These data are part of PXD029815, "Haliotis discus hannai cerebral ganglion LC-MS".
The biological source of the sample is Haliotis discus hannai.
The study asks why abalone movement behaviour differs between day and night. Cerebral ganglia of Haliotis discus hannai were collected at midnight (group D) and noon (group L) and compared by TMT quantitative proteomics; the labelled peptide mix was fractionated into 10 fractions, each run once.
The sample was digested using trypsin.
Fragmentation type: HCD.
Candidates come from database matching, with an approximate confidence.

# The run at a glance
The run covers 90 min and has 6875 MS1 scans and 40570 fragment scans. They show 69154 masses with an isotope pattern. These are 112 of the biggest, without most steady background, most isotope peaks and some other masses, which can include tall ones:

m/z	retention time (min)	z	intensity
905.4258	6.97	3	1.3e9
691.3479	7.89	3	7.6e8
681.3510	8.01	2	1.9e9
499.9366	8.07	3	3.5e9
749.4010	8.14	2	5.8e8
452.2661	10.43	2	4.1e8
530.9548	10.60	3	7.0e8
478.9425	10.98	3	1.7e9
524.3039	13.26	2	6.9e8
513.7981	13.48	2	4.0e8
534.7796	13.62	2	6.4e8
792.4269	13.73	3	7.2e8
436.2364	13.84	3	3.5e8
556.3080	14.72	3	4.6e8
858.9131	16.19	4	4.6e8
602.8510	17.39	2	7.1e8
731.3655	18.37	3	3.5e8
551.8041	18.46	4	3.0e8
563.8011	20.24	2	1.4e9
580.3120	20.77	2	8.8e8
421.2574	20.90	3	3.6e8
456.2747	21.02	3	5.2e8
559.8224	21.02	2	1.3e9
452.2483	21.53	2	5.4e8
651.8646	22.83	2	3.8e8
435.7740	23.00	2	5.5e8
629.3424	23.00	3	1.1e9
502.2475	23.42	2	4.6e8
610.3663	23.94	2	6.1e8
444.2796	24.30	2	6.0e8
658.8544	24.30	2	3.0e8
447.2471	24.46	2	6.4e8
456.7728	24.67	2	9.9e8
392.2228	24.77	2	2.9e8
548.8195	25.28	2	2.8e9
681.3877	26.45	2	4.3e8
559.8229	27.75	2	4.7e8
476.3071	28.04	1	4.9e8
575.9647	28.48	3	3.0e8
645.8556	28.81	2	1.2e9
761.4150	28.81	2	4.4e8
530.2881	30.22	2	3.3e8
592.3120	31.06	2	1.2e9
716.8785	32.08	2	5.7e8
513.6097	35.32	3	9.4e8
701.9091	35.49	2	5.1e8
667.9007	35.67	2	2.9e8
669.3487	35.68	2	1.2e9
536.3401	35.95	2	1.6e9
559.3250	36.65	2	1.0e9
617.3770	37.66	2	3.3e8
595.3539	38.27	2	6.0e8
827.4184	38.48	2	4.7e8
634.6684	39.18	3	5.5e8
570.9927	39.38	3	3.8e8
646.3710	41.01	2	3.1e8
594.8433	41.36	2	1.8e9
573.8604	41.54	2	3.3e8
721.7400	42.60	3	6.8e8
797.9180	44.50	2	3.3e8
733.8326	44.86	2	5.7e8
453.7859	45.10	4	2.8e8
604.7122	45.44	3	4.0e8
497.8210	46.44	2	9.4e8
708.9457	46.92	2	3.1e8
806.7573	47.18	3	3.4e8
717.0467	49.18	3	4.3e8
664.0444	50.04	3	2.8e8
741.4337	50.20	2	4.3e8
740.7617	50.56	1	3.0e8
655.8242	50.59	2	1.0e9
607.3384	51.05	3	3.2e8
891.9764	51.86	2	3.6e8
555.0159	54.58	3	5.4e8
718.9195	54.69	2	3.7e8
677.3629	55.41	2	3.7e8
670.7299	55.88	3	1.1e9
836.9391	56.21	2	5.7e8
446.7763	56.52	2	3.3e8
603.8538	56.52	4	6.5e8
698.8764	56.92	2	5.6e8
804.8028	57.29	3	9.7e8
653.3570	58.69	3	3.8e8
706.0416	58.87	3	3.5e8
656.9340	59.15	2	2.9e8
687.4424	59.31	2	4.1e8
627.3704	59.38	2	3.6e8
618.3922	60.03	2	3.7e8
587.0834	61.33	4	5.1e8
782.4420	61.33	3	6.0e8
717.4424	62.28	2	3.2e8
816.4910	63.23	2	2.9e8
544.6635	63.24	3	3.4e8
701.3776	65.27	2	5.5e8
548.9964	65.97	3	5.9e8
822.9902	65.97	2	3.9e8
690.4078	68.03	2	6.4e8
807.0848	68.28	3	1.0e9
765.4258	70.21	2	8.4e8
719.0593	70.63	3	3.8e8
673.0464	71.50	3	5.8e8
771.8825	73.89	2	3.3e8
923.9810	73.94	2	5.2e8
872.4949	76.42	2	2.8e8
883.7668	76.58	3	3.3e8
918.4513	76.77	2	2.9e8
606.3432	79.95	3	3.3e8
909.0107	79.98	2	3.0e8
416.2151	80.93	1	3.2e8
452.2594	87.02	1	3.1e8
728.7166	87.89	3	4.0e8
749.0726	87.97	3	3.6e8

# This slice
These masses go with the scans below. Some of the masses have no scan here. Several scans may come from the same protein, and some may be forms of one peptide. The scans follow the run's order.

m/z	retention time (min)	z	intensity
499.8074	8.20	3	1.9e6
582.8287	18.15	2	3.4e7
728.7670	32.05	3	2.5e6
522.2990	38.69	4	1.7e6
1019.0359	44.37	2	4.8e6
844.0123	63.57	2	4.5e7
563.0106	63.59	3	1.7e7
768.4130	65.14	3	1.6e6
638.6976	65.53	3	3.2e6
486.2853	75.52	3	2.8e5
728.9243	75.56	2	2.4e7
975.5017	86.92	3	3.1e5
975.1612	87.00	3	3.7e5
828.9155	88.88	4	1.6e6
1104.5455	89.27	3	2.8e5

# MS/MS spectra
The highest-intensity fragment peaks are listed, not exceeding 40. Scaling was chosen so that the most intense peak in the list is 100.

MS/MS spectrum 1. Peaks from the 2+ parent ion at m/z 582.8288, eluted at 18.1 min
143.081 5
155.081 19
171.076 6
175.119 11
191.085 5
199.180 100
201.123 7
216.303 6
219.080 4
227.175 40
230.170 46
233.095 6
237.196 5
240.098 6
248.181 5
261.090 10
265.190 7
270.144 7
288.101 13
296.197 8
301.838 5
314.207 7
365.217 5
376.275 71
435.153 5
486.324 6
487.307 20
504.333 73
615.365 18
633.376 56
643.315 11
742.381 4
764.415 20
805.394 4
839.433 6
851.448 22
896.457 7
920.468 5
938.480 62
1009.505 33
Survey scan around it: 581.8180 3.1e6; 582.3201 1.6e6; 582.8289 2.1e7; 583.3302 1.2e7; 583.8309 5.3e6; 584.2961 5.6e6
Assignment: IISSMEQK[TMT6plex]
Conf.: 99%
Annotated peaks:
| m/z | ion |
|---|---|
| 191.09 | internal SM-CO |
| 199.18 | a2 |
| 201.12 | internal IS |
| 219.08 | internal SM |
| 227.18 | b2 |
| 230.17 | cleaved tag |
| 233.10 | internal ME-CO |
| 261.09 | internal ME |
| 296.20 | b3-H2O |
| 314.21 | b3 |
| 376.28 | y1 |
| 435.15 | internal SSME |
| 486.32 | y2-H2O |
| 487.31 | y2-NH3 |
| 504.33 | y2 |
| 615.37 | y3-H2O |
| 633.38 | y3 |
| 643.32 | b6-H2O |
| 764.42 | y4 |
| 851.45 | y5 |
| 920.47 | y6-H2O |
| 938.48 | y6 |

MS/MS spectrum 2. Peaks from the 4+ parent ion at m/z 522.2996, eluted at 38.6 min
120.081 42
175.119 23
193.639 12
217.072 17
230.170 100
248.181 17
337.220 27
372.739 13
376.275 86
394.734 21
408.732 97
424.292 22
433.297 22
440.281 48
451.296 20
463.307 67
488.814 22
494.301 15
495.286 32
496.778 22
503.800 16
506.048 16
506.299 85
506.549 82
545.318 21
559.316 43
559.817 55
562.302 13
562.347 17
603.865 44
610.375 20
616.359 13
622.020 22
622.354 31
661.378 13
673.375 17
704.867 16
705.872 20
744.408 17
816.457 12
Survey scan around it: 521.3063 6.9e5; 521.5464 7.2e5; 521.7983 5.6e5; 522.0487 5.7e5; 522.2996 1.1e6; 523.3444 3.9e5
Assignment: [TMT6plex]-RAPFDM[Oxidation]FENK[TMT6plex]K[TMT6plex]
Conf.: 99%
Annotated peaks:
| m/z | ion |
|---|---|
| 120.08 | imm. F |
| 193.64 | b1++ |
| 230.17 | cleaved tag |
| 376.28 | y1 |
| 408.73 | b5++ |
| 424.29 | y3++ |
| 440.28 | b2-NH3 |
| 488.81 | y4++ |
| 506.30 | p-CH4SO++++ |
| 506.55 | p-CH4SO++++ 13C |
| 562.35 | y5++ |
| 816.46 | b5 |

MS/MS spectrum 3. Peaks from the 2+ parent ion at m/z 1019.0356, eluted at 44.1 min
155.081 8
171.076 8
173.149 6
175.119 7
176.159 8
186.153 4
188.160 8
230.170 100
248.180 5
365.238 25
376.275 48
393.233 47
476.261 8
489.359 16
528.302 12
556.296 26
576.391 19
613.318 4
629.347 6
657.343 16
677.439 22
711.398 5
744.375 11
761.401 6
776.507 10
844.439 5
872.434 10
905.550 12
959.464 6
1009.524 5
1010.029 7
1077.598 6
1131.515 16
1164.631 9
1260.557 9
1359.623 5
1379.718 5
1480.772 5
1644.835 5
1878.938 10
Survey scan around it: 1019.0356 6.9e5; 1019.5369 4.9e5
Assignment: [TMT6plex]-YYTSQSGDEVTSLK[TMT6plex] with an M+1 precursor
Conf.: 99%
Annotated peaks:
| m/z | ion |
|---|---|
| 230.17 | cleaved tag |
| 365.24 | a1 |
| 376.28 | y1 |
| 393.23 | b1 |
| 489.36 | y2 |
| 528.30 | a2 |
| 556.30 | b2 |
| 576.39 | y3 |
| 629.35 | a3 |
| 657.34 | b3 |
| 677.44 | y4 |
| 744.38 | b4 |
| 776.51 | y5 |
| 844.44 | a5 |
| 872.43 | b5 |
| 905.55 | y6 |
| 959.46 | b6 |
| 1009.52 | p-H2O++ |
| 1010.03 | p-H2O++ 13C |
| 1077.60 | y8 |
| 1131.52 | b8 |
| 1164.63 | y9 |
| 1260.56 | b9 |
| 1359.62 | b10 |
| 1379.72 | y11 |
| 1480.77 | y12 |

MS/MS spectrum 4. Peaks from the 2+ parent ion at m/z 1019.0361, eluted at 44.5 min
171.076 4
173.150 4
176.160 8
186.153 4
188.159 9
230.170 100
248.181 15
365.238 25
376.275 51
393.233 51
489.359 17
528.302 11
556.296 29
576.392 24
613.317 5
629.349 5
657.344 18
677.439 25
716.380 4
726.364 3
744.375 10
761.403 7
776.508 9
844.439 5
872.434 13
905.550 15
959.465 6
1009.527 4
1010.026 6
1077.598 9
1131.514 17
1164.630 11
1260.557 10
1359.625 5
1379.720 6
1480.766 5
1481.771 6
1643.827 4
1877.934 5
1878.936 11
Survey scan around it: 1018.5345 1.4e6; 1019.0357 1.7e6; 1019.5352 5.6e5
Assignment: [TMT6plex]-YYTSQSGDEVTSLK[TMT6plex] with an M+1 precursor
Conf.: 99%
Annotated peaks:
| m/z | ion |
|---|---|
| 230.17 | cleaved tag |
| 365.24 | a1 |
| 376.28 | y1 |
| 393.23 | b1 |
| 489.36 | y2 |
| 528.30 | a2 |
| 556.30 | b2 |
| 576.39 | y3 |
| 629.35 | a3 |
| 657.34 | b3 |
| 677.44 | y4 |
| 716.38 | a4 |
| 726.36 | b4-H2O |
| 744.38 | b4 |
| 776.51 | y5 |
| 844.44 | a5 |
| 872.43 | b5 |
| 905.55 | y6 |
| 959.47 | b6 |
| 1009.53 | p-H2O++ |
| 1010.03 | p-NH3++ |
| 1077.60 | y8 |
| 1131.51 | b8 |
| 1164.63 | y9 |
| 1260.56 | b9 |
| 1359.63 | b10 |
| 1379.72 | y11 |
| 1480.77 | y12 |
| 1481.77 | y12 13C |
| 1643.83 | y13 |

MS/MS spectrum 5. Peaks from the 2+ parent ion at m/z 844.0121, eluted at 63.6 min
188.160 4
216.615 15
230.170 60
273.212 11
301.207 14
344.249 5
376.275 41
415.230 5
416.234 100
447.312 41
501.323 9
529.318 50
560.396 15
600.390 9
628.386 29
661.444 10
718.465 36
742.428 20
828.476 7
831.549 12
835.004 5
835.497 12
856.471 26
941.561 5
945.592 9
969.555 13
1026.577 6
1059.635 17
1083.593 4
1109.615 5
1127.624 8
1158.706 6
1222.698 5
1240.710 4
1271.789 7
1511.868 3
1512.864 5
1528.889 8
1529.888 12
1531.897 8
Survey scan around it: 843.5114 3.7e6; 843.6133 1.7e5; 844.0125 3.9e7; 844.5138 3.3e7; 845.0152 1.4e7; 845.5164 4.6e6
Assignment: [TMT6plex]-ADLVNNLGTIAK[TMT6plex]
Conf.: 99%
Annotated peaks:
| m/z | ion |
|---|---|
| 230.17 | cleaved tag |
| 273.21 | a1 |
| 301.21 | b1 |
| 376.28 | y1 |
| 416.23 | b2 |
| 447.31 | y2 |
| 501.32 | a3 |
| 529.32 | b3 |
| 560.40 | y3 |
| 600.39 | a4 |
| 628.39 | b4 |
| 661.44 | y4 |
| 718.47 | y5 |
| 742.43 | b5 |
| 828.48 | a6 |
| 831.55 | y6 |
| 835.00 | p-H2O++ |
| 835.50 | p-NH3++ |
| 856.47 | b6 |
| 941.56 | a7 |
| 945.59 | y7 |
| 969.56 | b7 |
| 1026.58 | b8 |
| 1059.64 | y8 |
| 1109.62 | b9-H2O |
| 1127.62 | b9 |
| 1158.71 | y9 |
| 1222.70 | b10-H2O |
| 1240.71 | b10 |
| 1271.79 | y10 |

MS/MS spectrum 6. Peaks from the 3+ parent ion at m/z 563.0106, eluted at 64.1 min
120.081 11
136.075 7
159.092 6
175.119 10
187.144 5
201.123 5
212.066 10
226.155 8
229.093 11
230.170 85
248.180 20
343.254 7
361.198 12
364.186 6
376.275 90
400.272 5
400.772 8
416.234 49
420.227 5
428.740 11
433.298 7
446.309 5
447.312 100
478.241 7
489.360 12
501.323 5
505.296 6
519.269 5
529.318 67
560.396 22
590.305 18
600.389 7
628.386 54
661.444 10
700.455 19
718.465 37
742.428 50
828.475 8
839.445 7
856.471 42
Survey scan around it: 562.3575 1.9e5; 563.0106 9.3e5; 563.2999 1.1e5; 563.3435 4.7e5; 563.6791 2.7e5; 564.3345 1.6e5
The same neutral mass as scan 5, in a different charge state and at about the same time. Recurring here: that scan's b4, b5, b6, y1, y2, y3, y4 and y5.
Assignment: [TMT6plex]-ADLVNNLGTIAK[TMT6plex]
Conf.: 99%
Annotated peaks:
| m/z | ion |
|---|---|
| 229.09 | internal NN |
| 230.17 | cleaved tag |
| 376.28 | y1 |
| 416.23 | b2 |
| 447.31 | y2 |
| 501.32 | a3 |
| 529.32 | b3 |
| 560.40 | y3 |
| 600.39 | a4 |
| 628.39 | b4 |
| 661.44 | y4 |
| 700.46 | y5-H2O |
| 718.47 | y5 |
| 742.43 | b5 |
| 828.48 | a6 |
| 839.45 | b6-NH3 |
| 856.47 | b6 |

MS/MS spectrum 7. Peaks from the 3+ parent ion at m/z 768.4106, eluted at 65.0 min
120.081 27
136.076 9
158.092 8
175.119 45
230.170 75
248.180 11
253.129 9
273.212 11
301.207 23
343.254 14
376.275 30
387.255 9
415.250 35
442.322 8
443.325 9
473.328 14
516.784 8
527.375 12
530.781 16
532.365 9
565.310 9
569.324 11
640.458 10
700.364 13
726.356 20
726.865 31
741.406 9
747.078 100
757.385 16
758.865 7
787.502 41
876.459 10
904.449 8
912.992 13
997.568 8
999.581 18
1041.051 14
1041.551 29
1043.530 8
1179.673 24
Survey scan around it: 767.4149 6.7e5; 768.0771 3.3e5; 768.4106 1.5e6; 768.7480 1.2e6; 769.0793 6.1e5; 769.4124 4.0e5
Assignment: [TMT6plex]-ANPGMGFRPM[Oxidation]PDLATTLIR
Conf.: 95%
Annotated peaks:
| m/z | ion |
|---|---|
| 120.08 | imm. F |
| 158.09 | y1-NH3 |
| 175.12 | y1 |
| 230.17 | cleaved tag |
| 273.21 | a1 |
| 301.21 | b1 |
| 387.26 | a2 |
| 415.25 | b2 |
| 530.78 | b8++ |
| 569.32 | b4 |
| 700.36 | b5 |
| 747.08 | p-CH4SO+++ |
| 757.39 | b6 |
| 758.87 | b12++ |
| 787.50 | y7 |
| 876.46 | a7 |
| 904.45 | b7 |
| 999.58 | y9 |
| 1043.53 | b8-NH3 |
| 1179.67 | y11-CH4SO |

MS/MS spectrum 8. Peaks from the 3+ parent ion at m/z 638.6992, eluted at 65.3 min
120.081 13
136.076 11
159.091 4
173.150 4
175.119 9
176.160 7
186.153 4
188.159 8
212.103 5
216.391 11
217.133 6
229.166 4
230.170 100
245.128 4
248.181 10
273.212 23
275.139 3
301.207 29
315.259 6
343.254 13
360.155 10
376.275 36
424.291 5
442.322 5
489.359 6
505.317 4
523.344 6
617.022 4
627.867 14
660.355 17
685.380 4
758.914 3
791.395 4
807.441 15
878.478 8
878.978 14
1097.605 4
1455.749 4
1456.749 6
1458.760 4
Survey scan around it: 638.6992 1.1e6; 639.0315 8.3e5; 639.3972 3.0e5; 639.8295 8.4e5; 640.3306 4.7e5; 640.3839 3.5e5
Assignment: [TMT6plex]-APFDMFENK[TMT6plex]K[TMT6plex]
Conf.: 99%
Annotated peaks:
| m/z | ion |
|---|---|
| 120.08 | imm. F |
| 230.17 | cleaved tag |
| 273.21 | a1 |
| 301.21 | b1 |
| 360.16 | internal PFD |
| 376.28 | y1 |
| 424.29 | y3++ |
| 627.87 | y6++ |
| 660.36 | b4 |
| 685.38 | y7++ |
| 758.91 | y8++ |
| 791.40 | b5 |
| 807.44 | y9++ |

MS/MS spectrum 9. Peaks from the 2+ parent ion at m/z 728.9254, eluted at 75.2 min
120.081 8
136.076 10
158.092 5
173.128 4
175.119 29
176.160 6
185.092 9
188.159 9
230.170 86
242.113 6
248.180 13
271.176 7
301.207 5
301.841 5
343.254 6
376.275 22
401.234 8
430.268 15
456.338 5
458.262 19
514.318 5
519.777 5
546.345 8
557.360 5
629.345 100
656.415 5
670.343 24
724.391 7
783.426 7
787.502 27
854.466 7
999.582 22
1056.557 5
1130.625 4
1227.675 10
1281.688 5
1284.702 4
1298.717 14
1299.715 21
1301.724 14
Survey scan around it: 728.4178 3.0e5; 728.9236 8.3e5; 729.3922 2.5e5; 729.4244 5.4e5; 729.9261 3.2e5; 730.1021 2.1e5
Against scan 7, the neutral mass is about 846.37 Da lighter. Recurring here: scan 7's y1, y7 and y9.
Assignment: [TMT6plex]-PMPDLATTLIR
Conf.: 99%
Annotated peaks:
| m/z | ion |
|---|---|
| 158.09 | y1-NH3 |
| 175.12 | y1 |
| 230.17 | cleaved tag |
| 271.18 | y2-NH3 |
| 430.27 | a2 |
| 458.26 | b2 |
| 670.34 | b4 |
| 783.43 | b5 |
| 787.50 | y7 |
| 854.47 | b6 |
| 999.58 | y9 |
| 1056.56 | b8 |
| 1130.63 | y10 |

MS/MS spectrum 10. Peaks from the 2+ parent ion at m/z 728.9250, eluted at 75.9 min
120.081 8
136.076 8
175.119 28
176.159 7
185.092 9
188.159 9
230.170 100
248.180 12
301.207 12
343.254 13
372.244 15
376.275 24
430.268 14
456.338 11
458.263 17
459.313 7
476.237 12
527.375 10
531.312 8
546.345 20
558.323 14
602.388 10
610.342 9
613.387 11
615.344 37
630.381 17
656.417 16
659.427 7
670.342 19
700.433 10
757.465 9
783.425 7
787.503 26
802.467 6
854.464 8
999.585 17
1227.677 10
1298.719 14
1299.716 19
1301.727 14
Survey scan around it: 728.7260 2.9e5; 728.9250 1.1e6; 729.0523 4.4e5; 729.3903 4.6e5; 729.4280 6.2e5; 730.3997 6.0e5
Same precursor as scan 9. The peaks in common include scan 9's b2, b4, b5, b6, y1, y7 and y9.
Assignment: [TMT6plex]-PMPDLATTLIR
Conf.: 99%
Annotated peaks:
| m/z | ion |
|---|---|
| 175.12 | y1 |
| 230.17 | cleaved tag |
| 430.27 | a2 |
| 458.26 | b2 |
| 670.34 | b4 |
| 783.43 | b5 |
| 787.50 | y7 |
| 854.46 | b6 |
| 999.59 | y9 |

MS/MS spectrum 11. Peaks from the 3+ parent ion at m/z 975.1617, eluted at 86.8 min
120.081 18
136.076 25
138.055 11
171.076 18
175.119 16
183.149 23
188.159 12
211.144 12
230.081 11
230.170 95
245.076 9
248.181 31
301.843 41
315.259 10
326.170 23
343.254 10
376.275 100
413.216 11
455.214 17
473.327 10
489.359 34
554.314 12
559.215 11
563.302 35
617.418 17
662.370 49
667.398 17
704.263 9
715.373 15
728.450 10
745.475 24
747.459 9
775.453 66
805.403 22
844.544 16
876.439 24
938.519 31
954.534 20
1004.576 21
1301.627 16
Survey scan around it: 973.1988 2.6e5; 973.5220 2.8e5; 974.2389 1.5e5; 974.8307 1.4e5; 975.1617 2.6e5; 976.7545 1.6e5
Assignment: [TMT6plex]-GFEVIYM[Oxidation]TDPIDEYC[Carbamidomethyl]VQQLK[TMT6plex] with an M+1 precursor
Conf.: 98%
Annotated peaks:
| m/z | ion |
|---|---|
| 120.08 | imm. F |
| 136.08 | imm. Y |
| 183.15 | internal PI-CO |
| 211.14 | internal PI |
| 230.17 | cleaved tag |
| 245.08 | internal DE |
| 326.17 | internal DPI |
| 376.28 | y1 |
| 455.21 | internal PIDE |
| 489.36 | y2 |
| 563.30 | b3 |
| 617.42 | y3 |
| 662.37 | b4 |
| 728.45 | y4-NH3 |
| 745.48 | y4 |
| 747.46 | a5 |
| 775.45 | b5 |
| 844.54 | y5 |
| 938.52 | b6 |
| 1004.58 | y6 |
| 1301.63 | b9 |

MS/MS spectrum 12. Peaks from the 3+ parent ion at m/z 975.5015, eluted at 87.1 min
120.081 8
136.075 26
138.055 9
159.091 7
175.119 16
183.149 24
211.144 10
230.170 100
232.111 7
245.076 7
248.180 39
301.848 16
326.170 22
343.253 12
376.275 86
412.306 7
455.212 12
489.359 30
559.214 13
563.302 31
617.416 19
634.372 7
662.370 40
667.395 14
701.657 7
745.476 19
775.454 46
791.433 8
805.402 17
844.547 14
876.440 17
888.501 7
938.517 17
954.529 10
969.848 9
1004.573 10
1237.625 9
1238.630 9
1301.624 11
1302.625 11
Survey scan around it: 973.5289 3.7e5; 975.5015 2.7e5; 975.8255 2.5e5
Assignment: [TMT6plex]-GFEVIYM[Oxidation]TDPIDEYC[Carbamidomethyl]VQQLK[TMT6plex] with an M+2 precursor
Conf.: 98%
Annotated peaks:
| m/z | ion |
|---|---|
| 120.08 | imm. F |
| 136.08 | imm. Y |
| 183.15 | internal PI-CO |
| 211.14 | internal PI |
| 230.17 | cleaved tag |
| 245.08 | internal DE |
| 326.17 | internal DPI |
| 376.28 | y1 |
| 455.21 | internal PIDE |
| 489.36 | y2 |
| 563.30 | b3 |
| 617.42 | y3 |
| 634.37 | a4 |
| 662.37 | b4 |
| 745.48 | y4 |
| 775.45 | b5 |
| 844.55 | y5 |
| 938.52 | b6 |
| 1004.57 | y6 |
| 1237.63 | b9-CH4SO |
| 1238.63 | b9-CH4SO 13C |
| 1301.62 | b9 |
| 1302.63 | b9 13C |

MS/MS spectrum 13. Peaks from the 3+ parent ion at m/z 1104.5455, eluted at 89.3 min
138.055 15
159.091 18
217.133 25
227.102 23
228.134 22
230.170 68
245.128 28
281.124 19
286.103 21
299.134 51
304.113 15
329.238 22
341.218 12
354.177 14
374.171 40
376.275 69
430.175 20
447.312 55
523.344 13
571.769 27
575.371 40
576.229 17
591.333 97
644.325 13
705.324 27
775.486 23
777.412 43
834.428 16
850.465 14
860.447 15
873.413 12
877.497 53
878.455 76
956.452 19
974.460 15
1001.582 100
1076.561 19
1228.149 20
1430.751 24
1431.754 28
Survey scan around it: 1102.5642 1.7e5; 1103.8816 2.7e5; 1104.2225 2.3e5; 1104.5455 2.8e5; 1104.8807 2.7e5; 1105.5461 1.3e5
Assignment: [TMT6plex]-VFDWTPEPFESDSLPSN[Deamidated]MPESLQAK[TMT6plex] with an M+1 precursor
Conf.: 65%
Other contenders: [TMT6plex]-VFDWTPEPFESDSLPSNMPESLQAK[TMT6plex] with an M+2 precursor - 20%
The 1 Da shift has two readings: isotope or deamidation.
Annotated peaks for the first candidate:
| m/z | ion |
|---|---|
| 159.09 | imm. W |
| 217.13 | internal PF-CO |
| 227.10 | internal PE |
| 230.17 | cleaved tag |
| 245.13 | internal PF |
| 329.24 | b1 |
| 374.17 | internal EPF |
| 376.28 | y1 |
| 447.31 | y2 |
| 575.37 | y3 |
| 576.23 | internal PFESD |
| 591.33 | b3 |
| 775.49 | y5 |
| 777.41 | b4 |
| 850.47 | a5 |
| 860.45 | b5-H2O |
| 878.46 | b5 |
| 1001.58 | y7 |

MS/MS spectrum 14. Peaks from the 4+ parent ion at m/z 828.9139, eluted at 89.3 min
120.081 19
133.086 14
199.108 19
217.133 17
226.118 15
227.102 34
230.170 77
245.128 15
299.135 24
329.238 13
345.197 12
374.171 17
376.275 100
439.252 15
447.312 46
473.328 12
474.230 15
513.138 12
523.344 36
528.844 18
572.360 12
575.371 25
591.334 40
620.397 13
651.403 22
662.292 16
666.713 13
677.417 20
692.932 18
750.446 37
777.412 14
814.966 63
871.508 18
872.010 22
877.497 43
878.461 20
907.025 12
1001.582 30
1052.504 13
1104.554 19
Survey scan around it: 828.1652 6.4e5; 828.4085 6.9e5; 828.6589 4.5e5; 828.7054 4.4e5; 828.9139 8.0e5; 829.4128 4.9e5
Assignment: [TMT6plex]-VFDWTPEPFESDSLPSN[Deamidated]MPESLQAK[TMT6plex] with an M+2 precursor
Conf.: 80%
Other contenders: [TMT6plex]-VFDWTPEPFESDSLPSNMPESLQAK[TMT6plex] with an M+3 precursor - 10%
The 1 Da shift has two readings: isotope or deamidation.
Annotated peaks for the first candidate:
| m/z | ion |
|---|---|
| 120.08 | imm. F |
| 230.17 | cleaved tag |
| 329.24 | b1 |
| 374.17 | internal EPF |
| 376.28 | y1 |
| 447.31 | y2 |
| 575.37 | y3 |
| 591.33 | b3 |
| 777.41 | b4 |
| 878.46 | b5 |
| 1001.58 | y7 |
| 1104.55 | b7 |

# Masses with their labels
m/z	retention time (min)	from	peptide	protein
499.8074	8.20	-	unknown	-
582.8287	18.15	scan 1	IISSMEQK[TMT6plex]	14-3-3 protein epsilon (A0A977THL8)
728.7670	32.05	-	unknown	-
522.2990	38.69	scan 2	[TMT6plex]-RAPFDM[Oxidation]FENK[TMT6plex]K[TMT6plex]	Heat shock protein 90 (D0V3X9)
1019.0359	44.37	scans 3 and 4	[TMT6plex]-YYTSQSGDEVTSLK[TMT6plex] with an M+1 precursor	Heat shock protein 90 (D0V3X9)
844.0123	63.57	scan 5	[TMT6plex]-ADLVNNLGTIAK[TMT6plex]	Heat shock protein 90 (D0V3X9)
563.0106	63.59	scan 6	[TMT6plex]-ADLVNNLGTIAK[TMT6plex]	Heat shock protein 90 (D0V3X9)
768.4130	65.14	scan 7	[TMT6plex]-ANPGMGFRPM[Oxidation]PDLATTLIR	Sodium/potassium-transporting ATPase subunit beta (A0A386IQA0)
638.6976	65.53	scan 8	[TMT6plex]-APFDMFENK[TMT6plex]K[TMT6plex]	Heat shock protein 90 (D0V3X9)
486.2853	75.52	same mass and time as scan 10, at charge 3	[TMT6plex]-PMPDLATTLIR	Sodium/potassium-transporting ATPase subunit beta (A0A386IQA0)
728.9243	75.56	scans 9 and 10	[TMT6plex]-PMPDLATTLIR	Sodium/potassium-transporting ATPase subunit beta (A0A386IQA0)
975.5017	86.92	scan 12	[TMT6plex]-GFEVIYM[Oxidation]TDPIDEYC[Carbamidomethyl]VQQLK[TMT6plex] with an M+2 precursor	Heat shock protein 90 (D0V3X9)
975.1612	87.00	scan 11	[TMT6plex]-GFEVIYM[Oxidation]TDPIDEYC[Carbamidomethyl]VQQLK[TMT6plex] with an M+1 precursor	Heat shock protein 90 (D0V3X9)
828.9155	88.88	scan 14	[TMT6plex]-VFDWTPEPFESDSLPSN[Deamidated]MPESLQAK[TMT6plex] with an M+2 precursor (uncertain)	Sodium/potassium-transporting ATPase subunit beta (A0A386IQA0)
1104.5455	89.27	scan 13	[TMT6plex]-VFDWTPEPFESDSLPSN[Deamidated]MPESLQAK[TMT6plex] with an M+1 precursor (uncertain)	Sodium/potassium-transporting ATPase subunit beta (A0A386IQA0)

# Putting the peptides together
- Scans 2, 3, 4, 5, 6, 8, 11 and 12: 5 peptides of Heat shock protein 90 (D0V3X9, Haliotis discus). These scans cover residues 98-109, 341-351, 460-473 and 510-529 of its 728 residues.
- Scans 7, 9, 10, 13 and 14: 3 peptides of Sodium/potassium-transporting ATPase subunit beta (A0A386IQA0, Haliotis discus). These scans cover residues 80-98 and 176-200 of its 292 residues.